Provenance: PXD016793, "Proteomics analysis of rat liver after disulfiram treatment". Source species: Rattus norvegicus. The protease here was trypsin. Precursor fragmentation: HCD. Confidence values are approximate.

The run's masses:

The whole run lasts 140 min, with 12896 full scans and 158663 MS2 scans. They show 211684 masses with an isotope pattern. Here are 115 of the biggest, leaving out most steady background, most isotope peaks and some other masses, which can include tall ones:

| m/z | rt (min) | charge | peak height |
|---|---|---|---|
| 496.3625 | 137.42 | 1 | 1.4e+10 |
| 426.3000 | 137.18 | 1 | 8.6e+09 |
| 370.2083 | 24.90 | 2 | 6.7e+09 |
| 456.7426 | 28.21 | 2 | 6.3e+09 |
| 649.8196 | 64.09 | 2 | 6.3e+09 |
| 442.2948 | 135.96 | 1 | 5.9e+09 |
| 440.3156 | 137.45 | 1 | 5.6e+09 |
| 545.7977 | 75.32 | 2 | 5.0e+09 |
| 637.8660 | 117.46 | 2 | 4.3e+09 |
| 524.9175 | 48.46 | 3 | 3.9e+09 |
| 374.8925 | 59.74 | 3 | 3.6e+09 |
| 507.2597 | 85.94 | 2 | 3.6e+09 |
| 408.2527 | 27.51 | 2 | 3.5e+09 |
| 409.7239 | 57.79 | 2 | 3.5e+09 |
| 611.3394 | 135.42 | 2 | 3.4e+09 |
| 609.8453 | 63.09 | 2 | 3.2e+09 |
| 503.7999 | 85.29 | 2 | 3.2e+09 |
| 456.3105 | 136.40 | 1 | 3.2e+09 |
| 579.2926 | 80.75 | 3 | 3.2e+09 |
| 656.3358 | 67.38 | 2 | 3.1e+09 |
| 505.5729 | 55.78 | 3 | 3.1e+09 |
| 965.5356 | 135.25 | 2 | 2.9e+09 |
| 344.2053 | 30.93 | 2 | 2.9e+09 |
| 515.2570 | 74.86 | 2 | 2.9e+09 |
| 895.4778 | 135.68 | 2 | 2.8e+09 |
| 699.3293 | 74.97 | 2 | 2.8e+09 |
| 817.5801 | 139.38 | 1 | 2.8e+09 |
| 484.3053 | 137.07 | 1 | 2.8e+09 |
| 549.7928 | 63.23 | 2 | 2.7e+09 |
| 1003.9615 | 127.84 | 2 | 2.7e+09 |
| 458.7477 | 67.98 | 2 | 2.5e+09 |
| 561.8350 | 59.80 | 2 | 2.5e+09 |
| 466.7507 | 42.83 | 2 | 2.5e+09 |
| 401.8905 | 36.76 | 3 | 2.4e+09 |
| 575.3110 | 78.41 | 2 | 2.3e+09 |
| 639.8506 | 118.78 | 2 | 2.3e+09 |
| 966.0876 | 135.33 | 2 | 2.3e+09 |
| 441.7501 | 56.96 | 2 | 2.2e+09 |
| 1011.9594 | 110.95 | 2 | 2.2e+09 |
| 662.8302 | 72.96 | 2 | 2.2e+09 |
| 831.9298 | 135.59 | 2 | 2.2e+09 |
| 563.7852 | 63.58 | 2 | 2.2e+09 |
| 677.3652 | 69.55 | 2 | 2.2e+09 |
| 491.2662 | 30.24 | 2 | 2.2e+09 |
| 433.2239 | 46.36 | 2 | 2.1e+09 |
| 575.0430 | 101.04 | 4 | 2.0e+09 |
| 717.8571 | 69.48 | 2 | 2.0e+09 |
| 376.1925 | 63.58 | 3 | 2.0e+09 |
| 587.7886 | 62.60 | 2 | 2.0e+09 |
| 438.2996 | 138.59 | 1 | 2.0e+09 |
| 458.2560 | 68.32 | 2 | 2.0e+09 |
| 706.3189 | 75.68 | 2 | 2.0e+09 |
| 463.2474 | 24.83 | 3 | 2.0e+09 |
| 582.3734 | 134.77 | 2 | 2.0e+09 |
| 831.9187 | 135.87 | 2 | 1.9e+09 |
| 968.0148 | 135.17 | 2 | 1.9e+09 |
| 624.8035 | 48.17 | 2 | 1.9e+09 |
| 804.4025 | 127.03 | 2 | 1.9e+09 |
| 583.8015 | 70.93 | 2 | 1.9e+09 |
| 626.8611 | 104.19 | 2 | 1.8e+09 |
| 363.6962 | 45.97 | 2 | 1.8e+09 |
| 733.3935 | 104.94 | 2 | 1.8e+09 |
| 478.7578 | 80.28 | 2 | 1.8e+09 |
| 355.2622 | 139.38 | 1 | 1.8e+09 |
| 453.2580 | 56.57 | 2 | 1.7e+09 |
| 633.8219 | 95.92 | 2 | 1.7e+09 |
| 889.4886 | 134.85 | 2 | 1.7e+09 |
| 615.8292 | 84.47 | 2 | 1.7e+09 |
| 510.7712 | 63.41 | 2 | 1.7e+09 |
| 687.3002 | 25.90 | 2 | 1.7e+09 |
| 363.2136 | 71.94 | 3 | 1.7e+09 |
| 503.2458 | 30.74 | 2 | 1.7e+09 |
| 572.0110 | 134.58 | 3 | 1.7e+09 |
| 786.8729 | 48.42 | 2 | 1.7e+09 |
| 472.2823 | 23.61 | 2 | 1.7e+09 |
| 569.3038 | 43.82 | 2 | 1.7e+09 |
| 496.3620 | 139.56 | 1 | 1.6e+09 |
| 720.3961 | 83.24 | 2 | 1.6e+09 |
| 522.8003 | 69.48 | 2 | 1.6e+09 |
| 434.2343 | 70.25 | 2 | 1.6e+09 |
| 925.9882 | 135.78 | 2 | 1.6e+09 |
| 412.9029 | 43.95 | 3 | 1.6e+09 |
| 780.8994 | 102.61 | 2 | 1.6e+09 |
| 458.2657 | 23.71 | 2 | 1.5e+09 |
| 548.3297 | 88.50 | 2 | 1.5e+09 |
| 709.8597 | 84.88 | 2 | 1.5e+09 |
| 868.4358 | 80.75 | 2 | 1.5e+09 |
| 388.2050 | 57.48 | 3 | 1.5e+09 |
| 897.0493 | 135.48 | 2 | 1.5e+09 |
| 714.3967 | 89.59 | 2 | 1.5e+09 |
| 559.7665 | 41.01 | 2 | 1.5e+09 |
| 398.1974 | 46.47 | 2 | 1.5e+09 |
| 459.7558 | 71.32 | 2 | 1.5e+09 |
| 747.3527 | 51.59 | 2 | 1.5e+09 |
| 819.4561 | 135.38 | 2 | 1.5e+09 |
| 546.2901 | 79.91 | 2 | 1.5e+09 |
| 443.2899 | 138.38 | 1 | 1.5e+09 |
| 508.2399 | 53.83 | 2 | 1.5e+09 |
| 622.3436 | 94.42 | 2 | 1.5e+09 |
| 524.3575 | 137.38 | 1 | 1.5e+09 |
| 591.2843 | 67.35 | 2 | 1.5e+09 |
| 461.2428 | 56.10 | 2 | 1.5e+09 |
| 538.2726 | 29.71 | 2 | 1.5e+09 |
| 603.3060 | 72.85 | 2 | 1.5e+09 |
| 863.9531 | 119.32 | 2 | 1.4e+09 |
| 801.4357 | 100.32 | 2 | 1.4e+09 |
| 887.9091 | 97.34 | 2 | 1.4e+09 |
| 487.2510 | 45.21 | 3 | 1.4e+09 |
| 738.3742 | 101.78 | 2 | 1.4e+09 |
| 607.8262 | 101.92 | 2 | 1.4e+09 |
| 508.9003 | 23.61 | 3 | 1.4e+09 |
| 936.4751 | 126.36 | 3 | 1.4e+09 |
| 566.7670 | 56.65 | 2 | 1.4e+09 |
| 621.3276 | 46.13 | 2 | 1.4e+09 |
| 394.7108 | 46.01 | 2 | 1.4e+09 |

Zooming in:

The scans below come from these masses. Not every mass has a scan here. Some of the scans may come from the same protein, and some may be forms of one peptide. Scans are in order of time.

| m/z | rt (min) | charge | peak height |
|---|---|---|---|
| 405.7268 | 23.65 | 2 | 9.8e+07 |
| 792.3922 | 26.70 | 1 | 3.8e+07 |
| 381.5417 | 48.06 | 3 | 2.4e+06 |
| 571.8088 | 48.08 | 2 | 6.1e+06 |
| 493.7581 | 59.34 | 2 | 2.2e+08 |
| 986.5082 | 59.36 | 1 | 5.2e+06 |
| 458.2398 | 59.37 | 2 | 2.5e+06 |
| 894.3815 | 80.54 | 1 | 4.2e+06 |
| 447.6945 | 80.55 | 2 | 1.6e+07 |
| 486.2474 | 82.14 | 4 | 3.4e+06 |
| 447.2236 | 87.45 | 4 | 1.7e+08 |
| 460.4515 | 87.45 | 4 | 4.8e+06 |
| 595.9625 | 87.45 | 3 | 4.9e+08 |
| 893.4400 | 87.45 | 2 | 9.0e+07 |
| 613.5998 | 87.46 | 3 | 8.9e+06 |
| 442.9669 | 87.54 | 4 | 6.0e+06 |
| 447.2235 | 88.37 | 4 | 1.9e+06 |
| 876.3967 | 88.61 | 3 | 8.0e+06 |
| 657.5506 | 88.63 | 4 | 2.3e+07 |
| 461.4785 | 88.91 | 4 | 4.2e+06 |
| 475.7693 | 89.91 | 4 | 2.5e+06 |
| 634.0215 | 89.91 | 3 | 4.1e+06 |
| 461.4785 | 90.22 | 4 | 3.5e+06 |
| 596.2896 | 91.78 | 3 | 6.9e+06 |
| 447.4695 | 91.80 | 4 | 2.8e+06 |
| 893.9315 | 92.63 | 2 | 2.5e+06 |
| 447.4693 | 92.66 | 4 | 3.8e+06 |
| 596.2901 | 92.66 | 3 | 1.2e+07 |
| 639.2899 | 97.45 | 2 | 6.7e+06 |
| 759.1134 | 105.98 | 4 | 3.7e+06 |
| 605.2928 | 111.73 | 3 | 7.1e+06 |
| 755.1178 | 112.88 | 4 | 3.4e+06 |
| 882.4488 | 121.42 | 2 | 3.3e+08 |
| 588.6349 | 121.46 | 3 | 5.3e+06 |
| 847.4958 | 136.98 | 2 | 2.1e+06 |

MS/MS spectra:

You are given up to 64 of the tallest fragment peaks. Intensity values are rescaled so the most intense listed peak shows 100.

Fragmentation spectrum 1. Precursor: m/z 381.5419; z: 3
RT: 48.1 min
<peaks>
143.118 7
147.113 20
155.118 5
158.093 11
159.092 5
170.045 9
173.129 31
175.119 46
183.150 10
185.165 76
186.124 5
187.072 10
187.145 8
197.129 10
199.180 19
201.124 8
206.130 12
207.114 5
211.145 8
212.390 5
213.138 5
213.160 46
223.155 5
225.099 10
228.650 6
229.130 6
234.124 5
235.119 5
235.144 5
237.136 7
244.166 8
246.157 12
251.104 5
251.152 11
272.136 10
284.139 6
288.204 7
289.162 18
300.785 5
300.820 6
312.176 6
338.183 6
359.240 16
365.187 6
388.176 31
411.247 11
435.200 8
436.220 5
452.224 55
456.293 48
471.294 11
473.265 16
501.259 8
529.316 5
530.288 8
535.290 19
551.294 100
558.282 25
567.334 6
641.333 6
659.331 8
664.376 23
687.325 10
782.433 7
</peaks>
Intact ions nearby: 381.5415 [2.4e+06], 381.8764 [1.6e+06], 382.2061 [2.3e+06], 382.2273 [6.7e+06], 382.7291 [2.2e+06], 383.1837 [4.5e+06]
Fragment assignments: 158.09 y1-NH3; 175.12 y1; 228.65 y4^2; 229.13 y2-NH3; 246.16 y2; 359.24 y3; 388.18 b3; 456.29 y4; 473.27 a4; 501.26 b4; 530.29 a5; 558.28 b5; 659.33 a6; 687.33 b6
Assignment: RAC(cam)LGEPLAR
Chance of being right: 0.99
Protein: Cytochrome P450 2D10 (Cyp2d10, P12939) (or a close relative)

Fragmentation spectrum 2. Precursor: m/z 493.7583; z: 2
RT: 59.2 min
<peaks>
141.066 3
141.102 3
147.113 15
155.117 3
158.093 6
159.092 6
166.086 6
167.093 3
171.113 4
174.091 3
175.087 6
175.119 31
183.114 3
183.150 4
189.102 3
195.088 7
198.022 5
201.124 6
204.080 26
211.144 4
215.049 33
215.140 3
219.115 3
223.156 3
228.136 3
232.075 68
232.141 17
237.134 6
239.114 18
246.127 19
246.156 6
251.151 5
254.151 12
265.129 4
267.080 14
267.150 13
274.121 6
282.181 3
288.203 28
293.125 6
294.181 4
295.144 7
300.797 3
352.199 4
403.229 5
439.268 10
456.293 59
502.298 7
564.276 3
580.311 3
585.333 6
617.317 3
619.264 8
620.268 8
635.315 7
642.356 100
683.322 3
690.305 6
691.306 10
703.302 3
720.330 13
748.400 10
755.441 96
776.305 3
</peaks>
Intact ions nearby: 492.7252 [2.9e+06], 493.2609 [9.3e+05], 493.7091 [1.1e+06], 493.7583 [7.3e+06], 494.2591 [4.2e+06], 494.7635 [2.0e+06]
Compared with scan 1, this peptide measures about 156.10 Da lighter. Recurring here: scan 1's y1, y2 and y4. Moved by the same mass: that scan's b3 to 232.08 (b2 here).
Fragment assignments: 158.09 y1-NH3; 171.11 internal-LG; 175.12 y1; 183.15 internal-PL-CO; 204.08 a2; 211.14 internal-PL; 232.08 b2; 246.13 internal-C(cam)L-CO; 246.16 y2; 274.12 internal-C(cam)L; 282.18 internal-PLA; 439.27 y4-NH3; 456.29 y4; 585.33 y5; 642.36 y6; 755.44 y7
Assignment: AC(cam)LGEPLAR
Chance of being right: 0.99
Protein: Cytochrome P450 2D10 (Cyp2d10, P12939) (or a close relative)

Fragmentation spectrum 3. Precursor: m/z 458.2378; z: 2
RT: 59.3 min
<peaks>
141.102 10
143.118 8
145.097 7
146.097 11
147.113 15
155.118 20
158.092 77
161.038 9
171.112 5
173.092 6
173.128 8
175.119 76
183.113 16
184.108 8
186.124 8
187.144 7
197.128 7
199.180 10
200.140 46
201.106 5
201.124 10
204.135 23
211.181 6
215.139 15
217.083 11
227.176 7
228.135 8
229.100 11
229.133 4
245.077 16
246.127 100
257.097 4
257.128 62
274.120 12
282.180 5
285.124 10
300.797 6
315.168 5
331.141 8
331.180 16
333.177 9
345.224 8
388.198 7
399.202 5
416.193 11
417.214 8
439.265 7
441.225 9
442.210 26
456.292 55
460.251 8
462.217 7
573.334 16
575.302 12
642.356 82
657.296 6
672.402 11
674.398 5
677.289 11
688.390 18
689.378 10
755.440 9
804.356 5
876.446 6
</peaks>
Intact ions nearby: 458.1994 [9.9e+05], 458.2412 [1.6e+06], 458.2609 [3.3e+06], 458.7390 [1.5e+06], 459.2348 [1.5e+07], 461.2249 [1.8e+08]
Against scan 2, this peptide measures about 71.04 Da lighter. The two peak together, so the shorter may have broken off the longer in the ion source. Shared peaks include that scan's y1, y4, y6 and y7.
Fragment assignments: 143.12 internal-LG-CO; 158.09 y1-NH3; 171.11 internal-LG; 175.12 y1; 246.13 a2; 274.12 b2; 282.18 internal-PLA; 331.14 b3; 439.27 y4-NH3; 456.29 y4; 642.36 y6; 755.44 y7
Assignment: C(cam)LGEPLAR
Chance of being right: 0.98
Protein: Cytochrome P450 2D10 (Cyp2d10, P12939) (or a close relative)

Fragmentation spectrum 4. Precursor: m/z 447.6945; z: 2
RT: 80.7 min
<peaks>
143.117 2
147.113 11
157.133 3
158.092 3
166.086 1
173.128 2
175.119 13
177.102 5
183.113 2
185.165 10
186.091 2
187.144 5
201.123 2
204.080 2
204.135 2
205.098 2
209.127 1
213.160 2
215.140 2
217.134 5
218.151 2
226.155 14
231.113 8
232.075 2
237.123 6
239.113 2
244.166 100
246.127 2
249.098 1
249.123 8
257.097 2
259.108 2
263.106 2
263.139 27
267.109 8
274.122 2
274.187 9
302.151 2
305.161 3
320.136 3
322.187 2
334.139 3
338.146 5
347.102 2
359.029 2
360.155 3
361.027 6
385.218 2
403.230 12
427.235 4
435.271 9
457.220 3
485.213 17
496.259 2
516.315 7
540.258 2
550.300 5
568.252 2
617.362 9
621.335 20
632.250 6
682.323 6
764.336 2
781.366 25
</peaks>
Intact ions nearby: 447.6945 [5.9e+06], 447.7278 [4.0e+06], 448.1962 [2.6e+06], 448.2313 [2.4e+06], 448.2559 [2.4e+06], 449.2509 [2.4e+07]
Fragment assignments: 166.09 y1; 239.11 a2; 249.10 b2-H2O; 263.14 y2; 267.11 b2; 320.14 b3-H2O; 338.15 b3; 457.22 a4; 485.21 b4; 568.25 b5-CH4SO; 632.25 b5
Assignment: HEAFM(ox)PF
Chance of being right: 0.98
Protein: Cytochrome P450 2D10 (Cyp2d10, P12939) (or a close relative)

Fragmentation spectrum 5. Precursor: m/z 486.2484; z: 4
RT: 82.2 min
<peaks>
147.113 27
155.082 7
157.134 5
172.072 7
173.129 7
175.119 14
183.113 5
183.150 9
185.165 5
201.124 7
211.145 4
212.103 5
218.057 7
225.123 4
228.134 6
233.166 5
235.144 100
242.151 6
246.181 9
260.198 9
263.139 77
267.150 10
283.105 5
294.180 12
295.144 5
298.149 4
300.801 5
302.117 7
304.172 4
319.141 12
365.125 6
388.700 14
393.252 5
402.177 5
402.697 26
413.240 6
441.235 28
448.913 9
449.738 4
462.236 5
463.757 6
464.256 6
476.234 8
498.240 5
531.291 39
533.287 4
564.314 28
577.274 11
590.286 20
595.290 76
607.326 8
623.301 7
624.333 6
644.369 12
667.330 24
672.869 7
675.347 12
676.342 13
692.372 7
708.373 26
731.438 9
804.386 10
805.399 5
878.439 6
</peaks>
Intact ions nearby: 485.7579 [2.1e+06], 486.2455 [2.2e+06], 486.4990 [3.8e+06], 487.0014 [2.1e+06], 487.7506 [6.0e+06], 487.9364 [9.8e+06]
Fragment assignments: 147.11 y1; 246.18 y2; 304.17 b2; 319.14 internal-GNF; 393.25 y3; 402.70 b6^2; 413.24 a3; 441.24 b3; 476.23 b7^2; 564.31 y5; 590.29 b9^2; 667.33 b5; 675.35 y6-NH3; 692.37 y6; 804.39 b6; 878.44 y8
Assignment: RFHPEHFLDAQGNFVK
Chance of being right: 0.99
Protein: Cytochrome P450 2D10 (Cyp2d10, P12939) (or a close relative)

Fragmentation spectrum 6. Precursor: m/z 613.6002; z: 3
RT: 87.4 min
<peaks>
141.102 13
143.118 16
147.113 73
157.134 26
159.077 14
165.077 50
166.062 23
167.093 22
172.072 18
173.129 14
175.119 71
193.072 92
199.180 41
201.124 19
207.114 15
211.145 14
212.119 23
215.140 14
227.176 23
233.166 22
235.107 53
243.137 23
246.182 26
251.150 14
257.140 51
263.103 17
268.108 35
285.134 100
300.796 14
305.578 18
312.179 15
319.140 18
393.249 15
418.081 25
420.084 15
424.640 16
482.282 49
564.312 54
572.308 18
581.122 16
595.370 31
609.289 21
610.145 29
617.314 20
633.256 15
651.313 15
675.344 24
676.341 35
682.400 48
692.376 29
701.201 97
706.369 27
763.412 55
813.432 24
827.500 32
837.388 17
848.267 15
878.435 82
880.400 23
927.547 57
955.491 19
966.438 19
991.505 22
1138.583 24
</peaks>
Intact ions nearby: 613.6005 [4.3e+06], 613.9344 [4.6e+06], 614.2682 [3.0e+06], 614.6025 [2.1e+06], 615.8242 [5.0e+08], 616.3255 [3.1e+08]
Relative to scan 5, this peptide measures about 103.19 Da lighter. The peaks in common include that scan's y1, y2, y3, y5, y6 and y8. Moved by the same mass, divided by the ion's charge: scan 5's b6 to 701.20 (b5 here), b7^2 to 424.64 (b6^2 here).
Fragment assignments: 147.11 y1; 246.18 y2; 257.14 a2; 285.13 b2; 319.14 internal-GNF; 393.25 y3; 424.64 b6^2; 564.31 y5; 675.34 y6-NH3; 692.38 y6; 701.20 b5; 763.41 y7; 848.27 b6; 878.44 y8; 991.51 y9; 1138.58 y10
Assignment: FHPEHFLDAQGNFVK with an iron(III) ion in place of three protons (+52.911 Da); the site is not settled
Chance of being right: 0.90
Protein: Cytochrome P450 2D10 (Cyp2d10, P12939) (or a close relative)

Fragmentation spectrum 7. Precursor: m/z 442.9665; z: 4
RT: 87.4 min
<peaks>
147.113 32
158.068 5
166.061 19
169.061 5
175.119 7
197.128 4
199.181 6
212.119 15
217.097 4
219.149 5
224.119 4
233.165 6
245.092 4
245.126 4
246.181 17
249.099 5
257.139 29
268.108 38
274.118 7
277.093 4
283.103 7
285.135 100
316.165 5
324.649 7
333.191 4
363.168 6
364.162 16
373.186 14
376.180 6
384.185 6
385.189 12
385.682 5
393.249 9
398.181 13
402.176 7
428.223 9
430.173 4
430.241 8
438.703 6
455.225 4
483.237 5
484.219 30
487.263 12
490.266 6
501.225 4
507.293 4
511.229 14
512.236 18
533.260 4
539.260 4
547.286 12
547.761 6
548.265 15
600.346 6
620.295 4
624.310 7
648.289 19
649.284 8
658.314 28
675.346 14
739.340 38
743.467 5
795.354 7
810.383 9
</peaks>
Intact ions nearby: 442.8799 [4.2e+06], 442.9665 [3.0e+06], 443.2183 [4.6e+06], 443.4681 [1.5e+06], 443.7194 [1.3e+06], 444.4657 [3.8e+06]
Relative to scan 6, the neutral mass is about 69.94 Da lighter. Recurring here: scan 6's b2, y1, y2 and y3.
Fragment assignments: 147.11 y1; 197.13 y3^2; 217.10 internal-N(-nh3)F-CO; 245.09 internal-N(-nh3)F; 246.18 y2; 257.14 a2; 283.10 internal-QGN(-nh3); 285.14 b2; 324.65 b5^2; 364.16 internal-HPE; 393.25 y3; 398.18 b6^2; 430.17 internal-QGN(-nh3)F; 483.24 a4; 490.27 y4; 511.23 b4; 512.24 b8^2; 547.29 y5; 547.76 b9^2; 620.30 a5; 624.31 internal-PEHFL; 648.29 b5; 658.31 y6-NH3; 675.35 y6; 739.34 internal-PEHFLD; 795.35 b6
Assignment: FHPEHFLDAQGN(-nh3)FVK
Chance of being right: 0.65
Runners-up: FHPEHFLDAQ(-nh3)GNFVK, 0.05
Protein: Cytochrome P450 2D10 (Cyp2d10, P12939) (or a close relative), if the peptide is right

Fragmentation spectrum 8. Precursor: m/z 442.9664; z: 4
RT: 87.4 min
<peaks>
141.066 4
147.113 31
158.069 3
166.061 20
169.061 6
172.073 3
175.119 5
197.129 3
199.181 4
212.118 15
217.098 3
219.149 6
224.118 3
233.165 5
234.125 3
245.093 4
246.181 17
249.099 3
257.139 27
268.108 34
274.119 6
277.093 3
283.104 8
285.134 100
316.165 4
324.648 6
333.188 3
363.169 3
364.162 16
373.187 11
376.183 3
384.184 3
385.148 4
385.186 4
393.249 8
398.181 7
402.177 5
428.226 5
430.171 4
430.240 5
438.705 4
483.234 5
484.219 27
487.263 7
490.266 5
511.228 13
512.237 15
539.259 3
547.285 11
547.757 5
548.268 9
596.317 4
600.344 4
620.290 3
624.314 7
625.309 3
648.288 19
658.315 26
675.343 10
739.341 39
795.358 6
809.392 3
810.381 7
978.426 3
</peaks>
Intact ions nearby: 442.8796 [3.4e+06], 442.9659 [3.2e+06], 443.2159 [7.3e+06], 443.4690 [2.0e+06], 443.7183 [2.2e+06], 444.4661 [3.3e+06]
Compared with scan 6, this peptide measures about 69.94 Da lighter. Shared peaks include scan 6's b2, y1, y2 and y3.
Fragment assignments: 147.11 y1; 197.13 y3^2; 217.10 internal-N(-nh3)F-CO; 245.09 internal-N(-nh3)F; 246.18 y2; 257.14 a2; 283.10 internal-QGN(-nh3); 285.13 b2; 324.65 b5^2; 364.16 internal-HPE; 393.25 y3; 398.18 b6^2; 430.17 internal-QGN(-nh3)F; 438.71 p-NH3^4; 483.23 a4; 490.27 y4; 511.23 b4; 512.24 b8^2; 547.29 y5; 547.76 b9^2; 620.29 a5; 624.31 internal-PEHFL; 648.29 b5; 658.32 y6-NH3; 675.34 y6; 739.34 internal-PEHFLD; 795.36 b6
Assignment: FHPEHFLDAQGN(-nh3)FVK
Chance of being right: 0.70
Protein: Cytochrome P450 2D10 (Cyp2d10, P12939) (or a close relative), if the peptide is right

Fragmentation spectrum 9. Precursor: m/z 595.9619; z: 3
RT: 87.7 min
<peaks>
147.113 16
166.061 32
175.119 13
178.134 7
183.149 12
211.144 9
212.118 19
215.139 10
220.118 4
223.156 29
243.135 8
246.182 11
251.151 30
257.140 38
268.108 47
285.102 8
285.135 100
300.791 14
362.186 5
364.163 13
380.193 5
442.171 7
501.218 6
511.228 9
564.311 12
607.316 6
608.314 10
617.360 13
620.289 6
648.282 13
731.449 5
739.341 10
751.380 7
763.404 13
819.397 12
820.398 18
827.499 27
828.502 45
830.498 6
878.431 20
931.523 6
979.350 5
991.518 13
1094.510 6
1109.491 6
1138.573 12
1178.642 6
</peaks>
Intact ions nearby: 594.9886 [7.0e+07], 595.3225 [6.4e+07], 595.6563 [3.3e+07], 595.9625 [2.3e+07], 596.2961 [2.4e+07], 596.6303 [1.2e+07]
Relative to scan 6, the neutral mass is about 52.91 Da lighter. The peaks in common include that scan's b2, y1, y2, y5, y7, y8, y9 and y10. Shifted by that mass: scan 6's b5 to 648.28.
Fragment assignments: 147.11 y1; 246.18 y2; 257.14 a2; 285.14 b2; 364.16 internal-HPE; 501.22 internal-HPEH; 511.23 b4; 564.31 y5; 620.29 a5; 648.28 b5; 739.34 internal-PEHFLD; 751.38 y13^2; 763.40 y7; 820.40 b14^2; 878.43 y8; 991.52 y9; 1094.51 b9; 1138.57 y10
Assignment: FHPEHFLDAQGNFVK
Chance of being right: 0.99
Protein: Cytochrome P450 2D10 (Cyp2d10, P12939) (or a close relative)

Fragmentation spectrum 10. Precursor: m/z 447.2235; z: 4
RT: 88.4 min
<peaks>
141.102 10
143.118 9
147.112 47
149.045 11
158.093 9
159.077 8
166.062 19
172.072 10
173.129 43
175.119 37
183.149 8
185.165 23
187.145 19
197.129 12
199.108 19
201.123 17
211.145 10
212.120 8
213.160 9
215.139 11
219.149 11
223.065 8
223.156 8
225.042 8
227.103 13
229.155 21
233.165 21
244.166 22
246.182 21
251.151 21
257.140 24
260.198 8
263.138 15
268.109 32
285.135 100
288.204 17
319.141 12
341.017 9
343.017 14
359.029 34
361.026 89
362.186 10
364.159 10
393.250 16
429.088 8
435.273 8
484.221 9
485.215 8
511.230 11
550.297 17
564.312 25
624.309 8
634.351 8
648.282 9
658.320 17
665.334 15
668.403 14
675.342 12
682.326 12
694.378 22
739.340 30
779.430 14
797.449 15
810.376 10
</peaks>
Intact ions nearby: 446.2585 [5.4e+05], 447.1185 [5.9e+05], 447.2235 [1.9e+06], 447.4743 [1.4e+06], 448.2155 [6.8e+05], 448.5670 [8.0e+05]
The same neutral mass as scan 9, at another charge. Shared peaks include that scan's b2, b4, b5, y1, y2 and y5.
Fragment assignments: 147.11 y1; 197.13 y3^2; 229.16 y2-NH3; 246.18 y2; 257.14 a2; 285.14 b2; 319.14 internal-GNF; 364.16 internal-HPE; 393.25 y3; 511.23 b4; 564.31 y5; 624.31 internal-PEHFL; 648.28 b5; 675.34 y6-NH3; 739.34 internal-PEHFLD
Assignment: FHPEHFLDAQGNFVK
Chance of being right: 0.99
Protein: Cytochrome P450 2D10 (Cyp2d10, P12939) (or a close relative)

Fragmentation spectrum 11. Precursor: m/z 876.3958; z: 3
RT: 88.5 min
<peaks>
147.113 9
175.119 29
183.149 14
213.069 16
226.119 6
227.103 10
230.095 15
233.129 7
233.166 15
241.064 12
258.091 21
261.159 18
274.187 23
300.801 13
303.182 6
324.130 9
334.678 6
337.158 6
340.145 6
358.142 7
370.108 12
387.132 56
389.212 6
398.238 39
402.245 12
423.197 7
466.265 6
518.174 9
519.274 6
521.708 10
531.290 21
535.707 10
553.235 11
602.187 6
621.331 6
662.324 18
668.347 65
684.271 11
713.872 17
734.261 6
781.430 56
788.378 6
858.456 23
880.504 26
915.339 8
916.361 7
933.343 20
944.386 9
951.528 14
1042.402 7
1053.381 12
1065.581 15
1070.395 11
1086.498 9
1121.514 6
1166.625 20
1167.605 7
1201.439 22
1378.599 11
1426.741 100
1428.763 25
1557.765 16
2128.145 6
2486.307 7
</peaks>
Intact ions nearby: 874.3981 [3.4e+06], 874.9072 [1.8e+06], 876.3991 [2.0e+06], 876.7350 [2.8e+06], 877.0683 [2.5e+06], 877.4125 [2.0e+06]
Fragment assignments: 175.12 y1; 227.10 internal-PE; 230.10 a2; 258.09 b2; 303.18 y2; 334.68 y5^2; 340.15 internal-AHM; 358.14 internal-PEM; 387.13 b3; 398.24 internal-NAVI; 402.25 y3; 518.17 b4; 531.29 y4; 535.71 b9^2; 668.35 y5; 713.87 y12^2; 781.43 y6; 880.50 y7; 915.34 b8-H2O; 933.34 b8; 951.53 y8; 1042.40 a9; 1053.38 b9-NH3; 1065.58 y9; 1070.40 b9; 1166.63 y10; 1201.44 b10; 1426.74 y12; 1557.77 y13
Assignment: C(cam)PEMTDQAHMPYTNAVIHEVQR
Chance of being right: 0.99
Protein: Cytochrome P450 2D10 (Cyp2d10, P12939) (or a close relative)

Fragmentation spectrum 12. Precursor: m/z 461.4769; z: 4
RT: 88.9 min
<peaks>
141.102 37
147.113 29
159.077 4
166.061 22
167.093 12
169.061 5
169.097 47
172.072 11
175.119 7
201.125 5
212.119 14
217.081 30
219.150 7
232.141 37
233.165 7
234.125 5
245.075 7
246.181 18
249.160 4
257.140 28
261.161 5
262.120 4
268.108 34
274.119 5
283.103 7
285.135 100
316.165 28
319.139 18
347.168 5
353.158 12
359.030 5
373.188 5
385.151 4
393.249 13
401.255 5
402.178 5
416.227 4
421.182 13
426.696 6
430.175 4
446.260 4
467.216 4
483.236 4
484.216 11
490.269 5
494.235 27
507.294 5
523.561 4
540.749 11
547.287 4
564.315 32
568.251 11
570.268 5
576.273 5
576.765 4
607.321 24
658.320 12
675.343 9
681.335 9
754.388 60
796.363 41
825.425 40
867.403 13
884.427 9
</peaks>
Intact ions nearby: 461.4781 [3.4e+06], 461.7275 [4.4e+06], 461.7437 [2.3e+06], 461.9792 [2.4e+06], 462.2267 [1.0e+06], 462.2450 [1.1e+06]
Fragment assignments: 147.11 y1; 246.18 y2; 257.14 a2; 285.14 b2; 319.14 internal-GNF; 353.16 b5^2; 393.25 y3; 421.18 internal-PEH(cam); 426.70 b6^2; 483.24 b7^2; 484.22 b12^3; 490.27 y4-NH3; 507.29 y4; 540.75 b8^2; 547.29 y5-NH3; 564.32 y5; 568.25 internal-PEH(cam)F; 570.27 internal-H(cam)FLD; 576.27 b9^2; 658.32 y11-NH3^2; 675.34 y6-NH3; 681.34 internal-PEH(cam)FL; 796.36 internal-PEH(cam)FLD
Assignment: FHPEH(cam)FLDAQGNFVK
Chance of being right: 0.40
Runners-up: FHPE(cam)HFLDAQGNFVK, 0.35
Protein: Cytochrome P450 2D10 (Cyp2d10, P12939) (or a close relative), if the peptide is right

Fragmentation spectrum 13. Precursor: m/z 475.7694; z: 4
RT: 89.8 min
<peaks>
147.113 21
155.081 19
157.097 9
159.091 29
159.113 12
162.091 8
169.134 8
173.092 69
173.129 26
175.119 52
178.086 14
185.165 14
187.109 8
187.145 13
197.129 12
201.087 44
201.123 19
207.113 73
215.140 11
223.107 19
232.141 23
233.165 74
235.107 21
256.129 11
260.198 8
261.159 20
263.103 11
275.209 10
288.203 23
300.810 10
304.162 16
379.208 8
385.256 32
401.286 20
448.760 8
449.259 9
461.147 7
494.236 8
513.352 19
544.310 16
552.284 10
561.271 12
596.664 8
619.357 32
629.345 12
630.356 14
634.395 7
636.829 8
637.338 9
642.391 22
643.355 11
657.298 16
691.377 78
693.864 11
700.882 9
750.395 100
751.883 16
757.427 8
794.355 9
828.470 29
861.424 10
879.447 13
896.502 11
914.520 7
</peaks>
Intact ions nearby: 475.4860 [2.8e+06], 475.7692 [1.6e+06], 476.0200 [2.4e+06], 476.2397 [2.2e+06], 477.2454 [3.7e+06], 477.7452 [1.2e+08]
Fragment assignments: 159.09 imm. W; 173.13 a2; 175.12 y1; 201.12 b2; 288.20 y2; 385.26 y3; 513.35 y4; 636.83 y10^2; 642.39 y5; 700.88 y11^2; 757.43 y12^2; 828.47 y6
Assignment: LSSVLKDETVWEKPLR
Chance of being right: 0.99
Protein: Cytochrome P450 2D10 (Cyp2d10, P12939) (or a close relative)

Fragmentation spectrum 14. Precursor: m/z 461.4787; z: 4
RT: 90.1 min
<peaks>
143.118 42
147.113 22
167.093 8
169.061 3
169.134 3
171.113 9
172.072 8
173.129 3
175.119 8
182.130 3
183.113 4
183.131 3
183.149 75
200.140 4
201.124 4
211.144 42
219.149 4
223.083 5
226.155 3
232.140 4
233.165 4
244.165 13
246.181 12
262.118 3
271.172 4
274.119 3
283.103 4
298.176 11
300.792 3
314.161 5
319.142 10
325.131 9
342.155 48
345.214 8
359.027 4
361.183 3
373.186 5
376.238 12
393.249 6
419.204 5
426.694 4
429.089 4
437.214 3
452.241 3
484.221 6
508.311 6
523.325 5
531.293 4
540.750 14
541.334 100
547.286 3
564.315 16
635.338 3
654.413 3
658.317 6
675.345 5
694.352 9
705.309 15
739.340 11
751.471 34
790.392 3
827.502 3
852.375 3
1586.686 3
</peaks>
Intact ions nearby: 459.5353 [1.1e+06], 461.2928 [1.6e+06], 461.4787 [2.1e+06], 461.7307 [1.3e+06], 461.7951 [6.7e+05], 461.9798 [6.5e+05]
Fragment assignments: 147.11 y1; 246.18 y2; 314.16 a2; 319.14 internal-GNF; 342.16 b2; 393.25 y3; 426.69 b6^2; 484.22 b12^3; 540.75 b8^2; 547.29 y5-NH3; 564.32 y5; 675.35 y6-NH3; 705.31 b5; 739.34 internal-PEHFLD; 852.38 b6
Assignment: FH(cam)PEHFLDAQGNFVK
Chance of being right: 0.45
Runners-up: (cam)-FHPEHFLDAQGNFVK, 0.25
Protein: Cytochrome P450 2D10 (Cyp2d10, P12939) (or a close relative), if the peptide is right

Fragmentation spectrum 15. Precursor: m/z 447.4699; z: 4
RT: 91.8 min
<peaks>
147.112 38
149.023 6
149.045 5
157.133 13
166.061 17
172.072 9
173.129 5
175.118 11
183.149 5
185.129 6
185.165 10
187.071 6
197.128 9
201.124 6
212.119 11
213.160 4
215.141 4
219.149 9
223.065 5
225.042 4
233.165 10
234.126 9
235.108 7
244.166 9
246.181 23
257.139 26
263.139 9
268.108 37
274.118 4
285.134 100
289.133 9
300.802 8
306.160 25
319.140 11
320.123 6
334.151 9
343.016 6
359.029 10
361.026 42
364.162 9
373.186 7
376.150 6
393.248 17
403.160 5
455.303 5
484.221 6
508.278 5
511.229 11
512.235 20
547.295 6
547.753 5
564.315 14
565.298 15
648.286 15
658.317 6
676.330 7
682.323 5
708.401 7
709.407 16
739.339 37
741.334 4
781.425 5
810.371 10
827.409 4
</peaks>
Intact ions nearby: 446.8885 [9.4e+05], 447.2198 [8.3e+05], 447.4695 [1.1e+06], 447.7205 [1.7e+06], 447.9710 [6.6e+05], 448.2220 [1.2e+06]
Compared with scan 10, the neutral mass is about 0.99 Da heavier. The peaks in common include that scan's b2, b4, b5, y1, y2, y3 and y3^2. Moved by the same mass: that scan's y5 to 565.30.
Fragment assignments: 147.11 y1; 197.13 y3^2; 246.18 y2; 257.14 a2; 285.13 b2; 320.12 internal-GN(deam)F; 364.16 internal-HPE; 393.25 y3; 508.28 y4; 511.23 b4; 512.24 b8^2; 547.75 b9^2; 565.30 y5; 648.29 b5; 676.33 y6-NH3; 739.34 internal-PEHFLD
Assignment: FHPEHFLDAQGN(deam)FVK
Chance of being right: 0.98
Protein: Cytochrome P450 2D10 (Cyp2d10, P12939) (or a close relative)

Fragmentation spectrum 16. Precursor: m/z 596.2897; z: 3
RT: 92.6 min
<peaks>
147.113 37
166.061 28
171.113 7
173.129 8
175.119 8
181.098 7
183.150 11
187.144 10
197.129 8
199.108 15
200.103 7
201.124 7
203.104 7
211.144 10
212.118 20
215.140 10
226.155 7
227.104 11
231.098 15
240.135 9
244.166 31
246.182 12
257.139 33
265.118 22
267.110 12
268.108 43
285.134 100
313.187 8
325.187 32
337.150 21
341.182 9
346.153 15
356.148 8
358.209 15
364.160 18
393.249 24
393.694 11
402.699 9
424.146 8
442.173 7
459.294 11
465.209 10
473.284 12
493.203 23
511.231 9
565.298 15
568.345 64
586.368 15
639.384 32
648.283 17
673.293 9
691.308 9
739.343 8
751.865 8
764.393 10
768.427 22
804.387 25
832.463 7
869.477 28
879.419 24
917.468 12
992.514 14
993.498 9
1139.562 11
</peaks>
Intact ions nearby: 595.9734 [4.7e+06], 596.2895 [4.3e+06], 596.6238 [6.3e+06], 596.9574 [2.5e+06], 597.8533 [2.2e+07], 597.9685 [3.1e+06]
The same neutral mass as scan 15, at another charge. The peaks in common include scan 15's b2, b4, b5, y1, y2, y3, y3^2 and y5.
Fragment assignments: 147.11 y1; 197.13 y3^2; 246.18 y2; 257.14 a2; 285.13 b2; 346.15 internal-HPE-H2O; 364.16 internal-HPE; 393.25 y3; 511.23 b4; 565.30 y5; 648.28 b5; 739.34 internal-PEHFLD; 751.87 y13^2; 764.39 y7; 879.42 y8; 992.51 y9; 1139.56 y10
Assignment: FHPEHFLDAQGN(deam)FVK
Chance of being right: 0.98
Protein: Cytochrome P450 2D10 (Cyp2d10, P12939) (or a close relative)

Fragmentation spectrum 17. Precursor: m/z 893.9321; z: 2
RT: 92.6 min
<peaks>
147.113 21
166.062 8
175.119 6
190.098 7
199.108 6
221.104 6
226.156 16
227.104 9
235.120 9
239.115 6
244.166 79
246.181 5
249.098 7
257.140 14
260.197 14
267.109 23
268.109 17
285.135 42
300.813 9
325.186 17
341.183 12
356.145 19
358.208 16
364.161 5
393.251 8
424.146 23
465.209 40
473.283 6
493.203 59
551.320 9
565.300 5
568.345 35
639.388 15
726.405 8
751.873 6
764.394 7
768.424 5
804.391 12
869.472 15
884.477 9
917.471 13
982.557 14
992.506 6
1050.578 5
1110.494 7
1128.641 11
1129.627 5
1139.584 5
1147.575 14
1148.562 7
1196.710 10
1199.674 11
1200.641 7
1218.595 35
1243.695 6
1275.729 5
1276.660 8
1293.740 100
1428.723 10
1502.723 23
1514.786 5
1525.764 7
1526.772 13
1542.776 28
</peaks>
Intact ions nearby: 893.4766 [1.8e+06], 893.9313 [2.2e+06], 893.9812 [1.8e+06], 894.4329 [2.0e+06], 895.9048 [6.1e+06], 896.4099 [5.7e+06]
The same neutral mass as scan 15, in a different charge state. Shared peaks include scan 15's b2, y1, y2, y3 and y5.
Fragment assignments: 147.11 y1; 246.18 y2; 257.14 a2; 285.14 b2; 393.25 y3; 565.30 y5; 751.87 y13^2; 764.39 y7; 992.51 y9; 1139.58 y10; 1502.72 y13
Assignment: FHPEHFLDAQGN(deam)FVK
Chance of being right: 0.80
Protein: Cytochrome P450 2D10 (Cyp2d10, P12939) (or a close relative), if the peptide is right

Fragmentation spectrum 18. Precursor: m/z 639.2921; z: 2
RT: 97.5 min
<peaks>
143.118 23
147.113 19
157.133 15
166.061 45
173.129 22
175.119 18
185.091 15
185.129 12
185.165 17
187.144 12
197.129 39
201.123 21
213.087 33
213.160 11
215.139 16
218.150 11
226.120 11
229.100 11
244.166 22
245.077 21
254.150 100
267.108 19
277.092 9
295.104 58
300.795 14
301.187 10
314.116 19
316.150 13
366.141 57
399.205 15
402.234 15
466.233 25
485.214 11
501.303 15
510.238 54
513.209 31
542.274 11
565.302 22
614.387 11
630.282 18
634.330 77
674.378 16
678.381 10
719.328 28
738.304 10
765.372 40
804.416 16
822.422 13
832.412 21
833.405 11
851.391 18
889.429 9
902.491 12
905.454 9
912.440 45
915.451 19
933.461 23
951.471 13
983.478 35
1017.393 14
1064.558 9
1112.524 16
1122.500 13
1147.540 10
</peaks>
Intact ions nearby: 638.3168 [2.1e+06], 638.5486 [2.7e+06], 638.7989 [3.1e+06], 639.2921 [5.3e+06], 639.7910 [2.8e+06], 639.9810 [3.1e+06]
Fragment assignments: 166.06 b1; 175.12 y1; 267.11 a2; 277.09 b2-H2O; 295.10 b2; 366.14 b3; 485.21 a4; 513.21 b4; 630.28 p-H2O^2; 634.33 y6; 765.37 y7; 912.44 y8; 983.48 y9; 1112.52 y10
Assignment: (fo)-HEAFMPFSAGR
Chance of being right: 0.90
Protein: Cytochrome P450 2D10 (Cyp2d10, P12939) (or a close relative)

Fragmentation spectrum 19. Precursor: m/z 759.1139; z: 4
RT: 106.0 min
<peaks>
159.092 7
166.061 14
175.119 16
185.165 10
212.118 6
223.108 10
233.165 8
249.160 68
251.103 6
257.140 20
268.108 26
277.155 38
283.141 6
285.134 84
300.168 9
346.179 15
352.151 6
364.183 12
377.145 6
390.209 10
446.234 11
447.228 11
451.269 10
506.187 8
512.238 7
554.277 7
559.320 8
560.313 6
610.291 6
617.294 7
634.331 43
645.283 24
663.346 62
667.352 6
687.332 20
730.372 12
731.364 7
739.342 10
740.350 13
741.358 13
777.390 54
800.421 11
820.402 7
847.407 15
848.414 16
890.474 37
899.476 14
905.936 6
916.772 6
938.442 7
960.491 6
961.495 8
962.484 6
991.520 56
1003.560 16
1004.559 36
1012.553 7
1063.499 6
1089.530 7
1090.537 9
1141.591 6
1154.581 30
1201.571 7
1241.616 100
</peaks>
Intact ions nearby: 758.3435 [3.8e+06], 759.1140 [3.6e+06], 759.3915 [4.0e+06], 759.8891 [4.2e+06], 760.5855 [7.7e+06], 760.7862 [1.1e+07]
Fragment assignments: 175.12 y1; 257.14 a2; 285.13 b2; 390.21 y4; 512.24 b8^2; 634.33 y6; 905.94 y16^2; 916.77 y24^3; 1201.57 y11-CH4SO
Assignment: FHPEHFLDAQGNFVKHEAFM(ox)PFSAGR via the M+1 peak
Chance of being right: 0.85
Protein: Cytochrome P450 2D10 (Cyp2d10, P12939) (or a close relative)

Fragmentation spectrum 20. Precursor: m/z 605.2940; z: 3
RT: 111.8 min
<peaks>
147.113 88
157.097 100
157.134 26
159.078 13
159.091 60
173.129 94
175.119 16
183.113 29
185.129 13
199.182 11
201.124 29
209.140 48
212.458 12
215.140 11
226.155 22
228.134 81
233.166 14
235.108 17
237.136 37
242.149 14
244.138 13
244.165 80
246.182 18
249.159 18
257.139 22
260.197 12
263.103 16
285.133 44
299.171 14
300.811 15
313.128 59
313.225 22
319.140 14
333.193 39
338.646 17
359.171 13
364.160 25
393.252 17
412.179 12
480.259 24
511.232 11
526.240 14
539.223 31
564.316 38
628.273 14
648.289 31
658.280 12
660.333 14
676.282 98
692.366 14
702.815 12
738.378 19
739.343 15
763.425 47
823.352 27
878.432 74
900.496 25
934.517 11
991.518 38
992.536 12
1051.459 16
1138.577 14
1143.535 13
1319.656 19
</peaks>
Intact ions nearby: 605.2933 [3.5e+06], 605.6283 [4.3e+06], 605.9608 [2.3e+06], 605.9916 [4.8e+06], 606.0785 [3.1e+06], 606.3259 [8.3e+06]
Against scan 10, this peptide measures about 28.00 Da heavier. Recurring here: scan 10's y1, y2, y3 and y5. Moved by the same mass: that scan's b2 to 313.13, b4 to 539.22, b5 to 676.28.
Fragment assignments: 147.11 y1; 246.18 y2; 285.13 a2; 313.13 b2; 319.14 internal-GNF; 338.65 b5^2; 364.16 internal-HPE; 393.25 y3; 412.18 b6^2; 511.23 a4; 526.24 b8^2; 539.22 b4; 564.32 y5; 648.29 a5; 658.28 b5-H2O; 676.28 b5; 692.37 y6; 739.34 internal-PEHFLD; 823.35 b6; 878.43 y8; 991.52 y9; 1051.46 b8; 1138.58 y10
Assignment: (fo)-FHPEHFLDAQGNFVK
Chance of being right: 0.80
Protein: Cytochrome P450 2D10 (Cyp2d10, P12939) (or a close relative), if the peptide is right

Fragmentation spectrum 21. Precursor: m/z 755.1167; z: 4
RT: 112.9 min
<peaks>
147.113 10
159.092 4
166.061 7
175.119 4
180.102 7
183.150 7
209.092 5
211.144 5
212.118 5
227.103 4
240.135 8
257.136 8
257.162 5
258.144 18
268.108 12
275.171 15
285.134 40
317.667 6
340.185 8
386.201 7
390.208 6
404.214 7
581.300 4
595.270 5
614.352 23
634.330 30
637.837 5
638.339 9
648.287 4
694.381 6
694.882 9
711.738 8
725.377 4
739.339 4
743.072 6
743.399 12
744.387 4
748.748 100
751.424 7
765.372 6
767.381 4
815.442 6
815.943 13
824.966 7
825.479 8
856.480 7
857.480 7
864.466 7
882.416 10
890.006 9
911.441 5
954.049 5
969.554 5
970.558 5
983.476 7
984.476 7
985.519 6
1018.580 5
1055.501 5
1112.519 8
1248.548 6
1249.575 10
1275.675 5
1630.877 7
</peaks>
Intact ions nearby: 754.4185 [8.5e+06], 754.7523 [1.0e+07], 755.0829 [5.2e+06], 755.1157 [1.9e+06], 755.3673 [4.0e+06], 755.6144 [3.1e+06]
Fragment assignments: 175.12 y1; 257.14 a2; 285.13 b2; 317.67 y6^2; 390.21 y4; 634.33 y6; 648.29 b5; 739.34 internal-PEHFLD; 765.37 y7; 911.44 y24^3; 983.48 y9; 984.48 y9 isotope; 1112.52 y10; 1249.58 y11
Assignment: FHPEHFLDAQGNFVKHEAFMPFSAGR via the M+1 peak
Chance of being right: 0.85
Protein: Cytochrome P450 2D10 (Cyp2d10, P12939) (or a close relative)

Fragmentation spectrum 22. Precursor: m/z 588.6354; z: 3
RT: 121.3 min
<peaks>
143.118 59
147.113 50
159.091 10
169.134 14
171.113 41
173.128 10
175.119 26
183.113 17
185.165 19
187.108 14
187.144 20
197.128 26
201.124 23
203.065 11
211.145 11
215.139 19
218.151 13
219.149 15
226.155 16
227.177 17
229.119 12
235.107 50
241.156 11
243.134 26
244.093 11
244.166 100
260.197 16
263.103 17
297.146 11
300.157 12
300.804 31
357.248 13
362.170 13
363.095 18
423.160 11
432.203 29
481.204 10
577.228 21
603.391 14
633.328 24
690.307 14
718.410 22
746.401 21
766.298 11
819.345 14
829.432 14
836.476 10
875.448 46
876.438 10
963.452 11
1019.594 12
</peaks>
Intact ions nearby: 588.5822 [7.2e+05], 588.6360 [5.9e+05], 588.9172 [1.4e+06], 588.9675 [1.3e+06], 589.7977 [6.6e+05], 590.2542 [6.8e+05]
Fragment assignments: 147.11 y1; 187.14 a2; 197.13 b2-H2O; 215.14 b2; 226.16 y2-H2O; 244.17 y2; 357.25 y3; 362.17 internal-DFV; 363.10 internal-SC(cam)D; 577.23 b5; 603.39 y5; 690.31 b6; 718.41 y6; 819.35 b7; 829.43 y7-NH3
Assignment: ITSC(cam)DIEVQDFVIPK
Chance of being right: 0.99
Protein: Cytochrome P450 2D10 (Cyp2d10, P12939)

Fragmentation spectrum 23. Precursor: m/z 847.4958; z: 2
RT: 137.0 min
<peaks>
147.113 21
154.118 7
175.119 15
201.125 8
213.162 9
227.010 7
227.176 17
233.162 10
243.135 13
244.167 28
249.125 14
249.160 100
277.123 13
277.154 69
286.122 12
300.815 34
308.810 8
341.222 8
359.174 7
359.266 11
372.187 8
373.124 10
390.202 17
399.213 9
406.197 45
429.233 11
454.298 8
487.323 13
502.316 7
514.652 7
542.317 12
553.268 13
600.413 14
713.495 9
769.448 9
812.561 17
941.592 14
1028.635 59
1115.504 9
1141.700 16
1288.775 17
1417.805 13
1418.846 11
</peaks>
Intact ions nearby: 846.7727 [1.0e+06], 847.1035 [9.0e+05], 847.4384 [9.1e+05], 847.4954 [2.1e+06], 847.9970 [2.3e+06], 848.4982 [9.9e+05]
Fragment assignments: 147.11 y1; 201.13 internal-IS; 213.16 internal-VI; 227.18 internal-II; 243.14 internal-LE; 249.16 a2; 277.15 b2; 359.27 y3; 390.20 internal-LEF; 406.20 b3; 429.23 internal-ISEV; 487.32 y4; 553.27 b4; 600.41 y5; 713.50 y6; 812.56 y7; 941.59 y8; 1028.64 y9; 1141.70 y10; 1288.78 y11; 1417.81 y12
Assignment: YLEFISEVIIQVLK
Chance of being right: 0.99
Protein: Myoglobin (Mb, Q9QZ76)

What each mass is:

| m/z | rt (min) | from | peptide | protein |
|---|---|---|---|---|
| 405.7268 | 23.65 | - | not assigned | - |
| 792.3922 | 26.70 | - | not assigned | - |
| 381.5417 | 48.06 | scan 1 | RAC(cam)LGEPLAR | Cyp2d10 (or a close relative) |
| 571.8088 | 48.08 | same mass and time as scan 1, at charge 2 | RAC(cam)LGEPLAR | Cyp2d10 (or a close relative) |
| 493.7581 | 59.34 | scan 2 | AC(cam)LGEPLAR | Cyp2d10 (or a close relative) |
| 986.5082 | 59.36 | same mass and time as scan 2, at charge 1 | AC(cam)LGEPLAR | Cyp2d10 (or a close relative) |
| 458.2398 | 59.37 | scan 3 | C(cam)LGEPLAR | Cyp2d10 (or a close relative) |
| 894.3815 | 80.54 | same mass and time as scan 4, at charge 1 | HEAFM(ox)PF | Cyp2d10 (or a close relative) |
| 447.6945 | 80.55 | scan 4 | HEAFM(ox)PF | Cyp2d10 (or a close relative) |
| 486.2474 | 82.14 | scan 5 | RFHPEHFLDAQGNFVK | Cyp2d10 (or a close relative) |
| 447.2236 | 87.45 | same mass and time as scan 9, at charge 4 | FHPEHFLDAQGNFVK | Cyp2d10 (or a close relative) |
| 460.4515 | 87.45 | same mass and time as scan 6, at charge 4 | FHPEHFLDAQGNFVK, carrying an iron(III) ion in place of three protons (+52.911 Da) at an undetermined site | Cyp2d10 (or a close relative) |
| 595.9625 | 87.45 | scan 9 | FHPEHFLDAQGNFVK | Cyp2d10 (or a close relative) |
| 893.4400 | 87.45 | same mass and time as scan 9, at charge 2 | FHPEHFLDAQGNFVK | Cyp2d10 (or a close relative) |
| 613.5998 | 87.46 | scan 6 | FHPEHFLDAQGNFVK + an iron(III) ion in place of three protons (+52.911 Da) (site open) | Cyp2d10 (or a close relative) |
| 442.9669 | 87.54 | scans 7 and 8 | FHPEHFLDAQGN(-nh3)FVK (uncertain) | Cyp2d10 (or a close relative), if the peptide is right |
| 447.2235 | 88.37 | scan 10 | FHPEHFLDAQGNFVK | Cyp2d10 (or a close relative) |
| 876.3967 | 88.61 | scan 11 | C(cam)PEMTDQAHMPYTNAVIHEVQR | Cyp2d10 (or a close relative) |
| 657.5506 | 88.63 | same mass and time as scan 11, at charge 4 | C(cam)PEMTDQAHMPYTNAVIHEVQR | Cyp2d10 (or a close relative) |
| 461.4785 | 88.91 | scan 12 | FHPEH(cam)FLDAQGNFVK (only a guess) | Cyp2d10 (or a close relative), if the peptide is right |
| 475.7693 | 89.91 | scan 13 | LSSVLKDETVWEKPLR | Cyp2d10 (or a close relative) |
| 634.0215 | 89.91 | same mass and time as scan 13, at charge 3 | LSSVLKDETVWEKPLR | Cyp2d10 (or a close relative) |
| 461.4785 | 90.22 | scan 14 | FH(cam)PEHFLDAQGNFVK (only a guess) | Cyp2d10 (or a close relative), if the peptide is right |
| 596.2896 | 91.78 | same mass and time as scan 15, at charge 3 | FHPEHFLDAQGN(deam)FVK | Cyp2d10 (or a close relative) |
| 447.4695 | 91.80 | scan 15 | FHPEHFLDAQGN(deam)FVK | Cyp2d10 (or a close relative) |
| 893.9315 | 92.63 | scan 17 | FHPEHFLDAQGN(deam)FVK (uncertain) | Cyp2d10 (or a close relative), if the peptide is right |
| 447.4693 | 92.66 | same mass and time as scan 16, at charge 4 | FHPEHFLDAQGN(deam)FVK | Cyp2d10 (or a close relative) |
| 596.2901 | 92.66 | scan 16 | FHPEHFLDAQGN(deam)FVK | Cyp2d10 (or a close relative) |
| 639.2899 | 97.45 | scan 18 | (fo)-HEAFMPFSAGR | Cyp2d10 (or a close relative) |
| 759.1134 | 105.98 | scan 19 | FHPEHFLDAQGNFVKHEAFM(ox)PFSAGR via the M+1 peak | Cyp2d10 (or a close relative) |
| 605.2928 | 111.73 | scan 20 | (fo)-FHPEHFLDAQGNFVK (uncertain) | Cyp2d10 (or a close relative), if the peptide is right |
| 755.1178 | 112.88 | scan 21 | FHPEHFLDAQGNFVKHEAFMPFSAGR via the M+1 peak | Cyp2d10 (or a close relative) |
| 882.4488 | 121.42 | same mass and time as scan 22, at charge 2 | ITSC(cam)DIEVQDFVIPK | Cyp2d10 |
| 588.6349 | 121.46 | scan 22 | ITSC(cam)DIEVQDFVIPK | Cyp2d10 |
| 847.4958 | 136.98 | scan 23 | YLEFISEVIIQVLK | Mb |

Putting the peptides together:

- Scans 1, 2, 3, 4, 5, 6, 9, 10, 11, 13, 15, 16, 18, 19, 21 and 22: 11 peptides of Cytochrome P450 2D10 (Cyp2d10, P12939). These scans cover residues 347-368, 380-394 and 402-453 of its 504 residues. 10 of the peptides could also come from a close relative. Scans 7, 8, 12, 14, 17 and 20 may belong here too.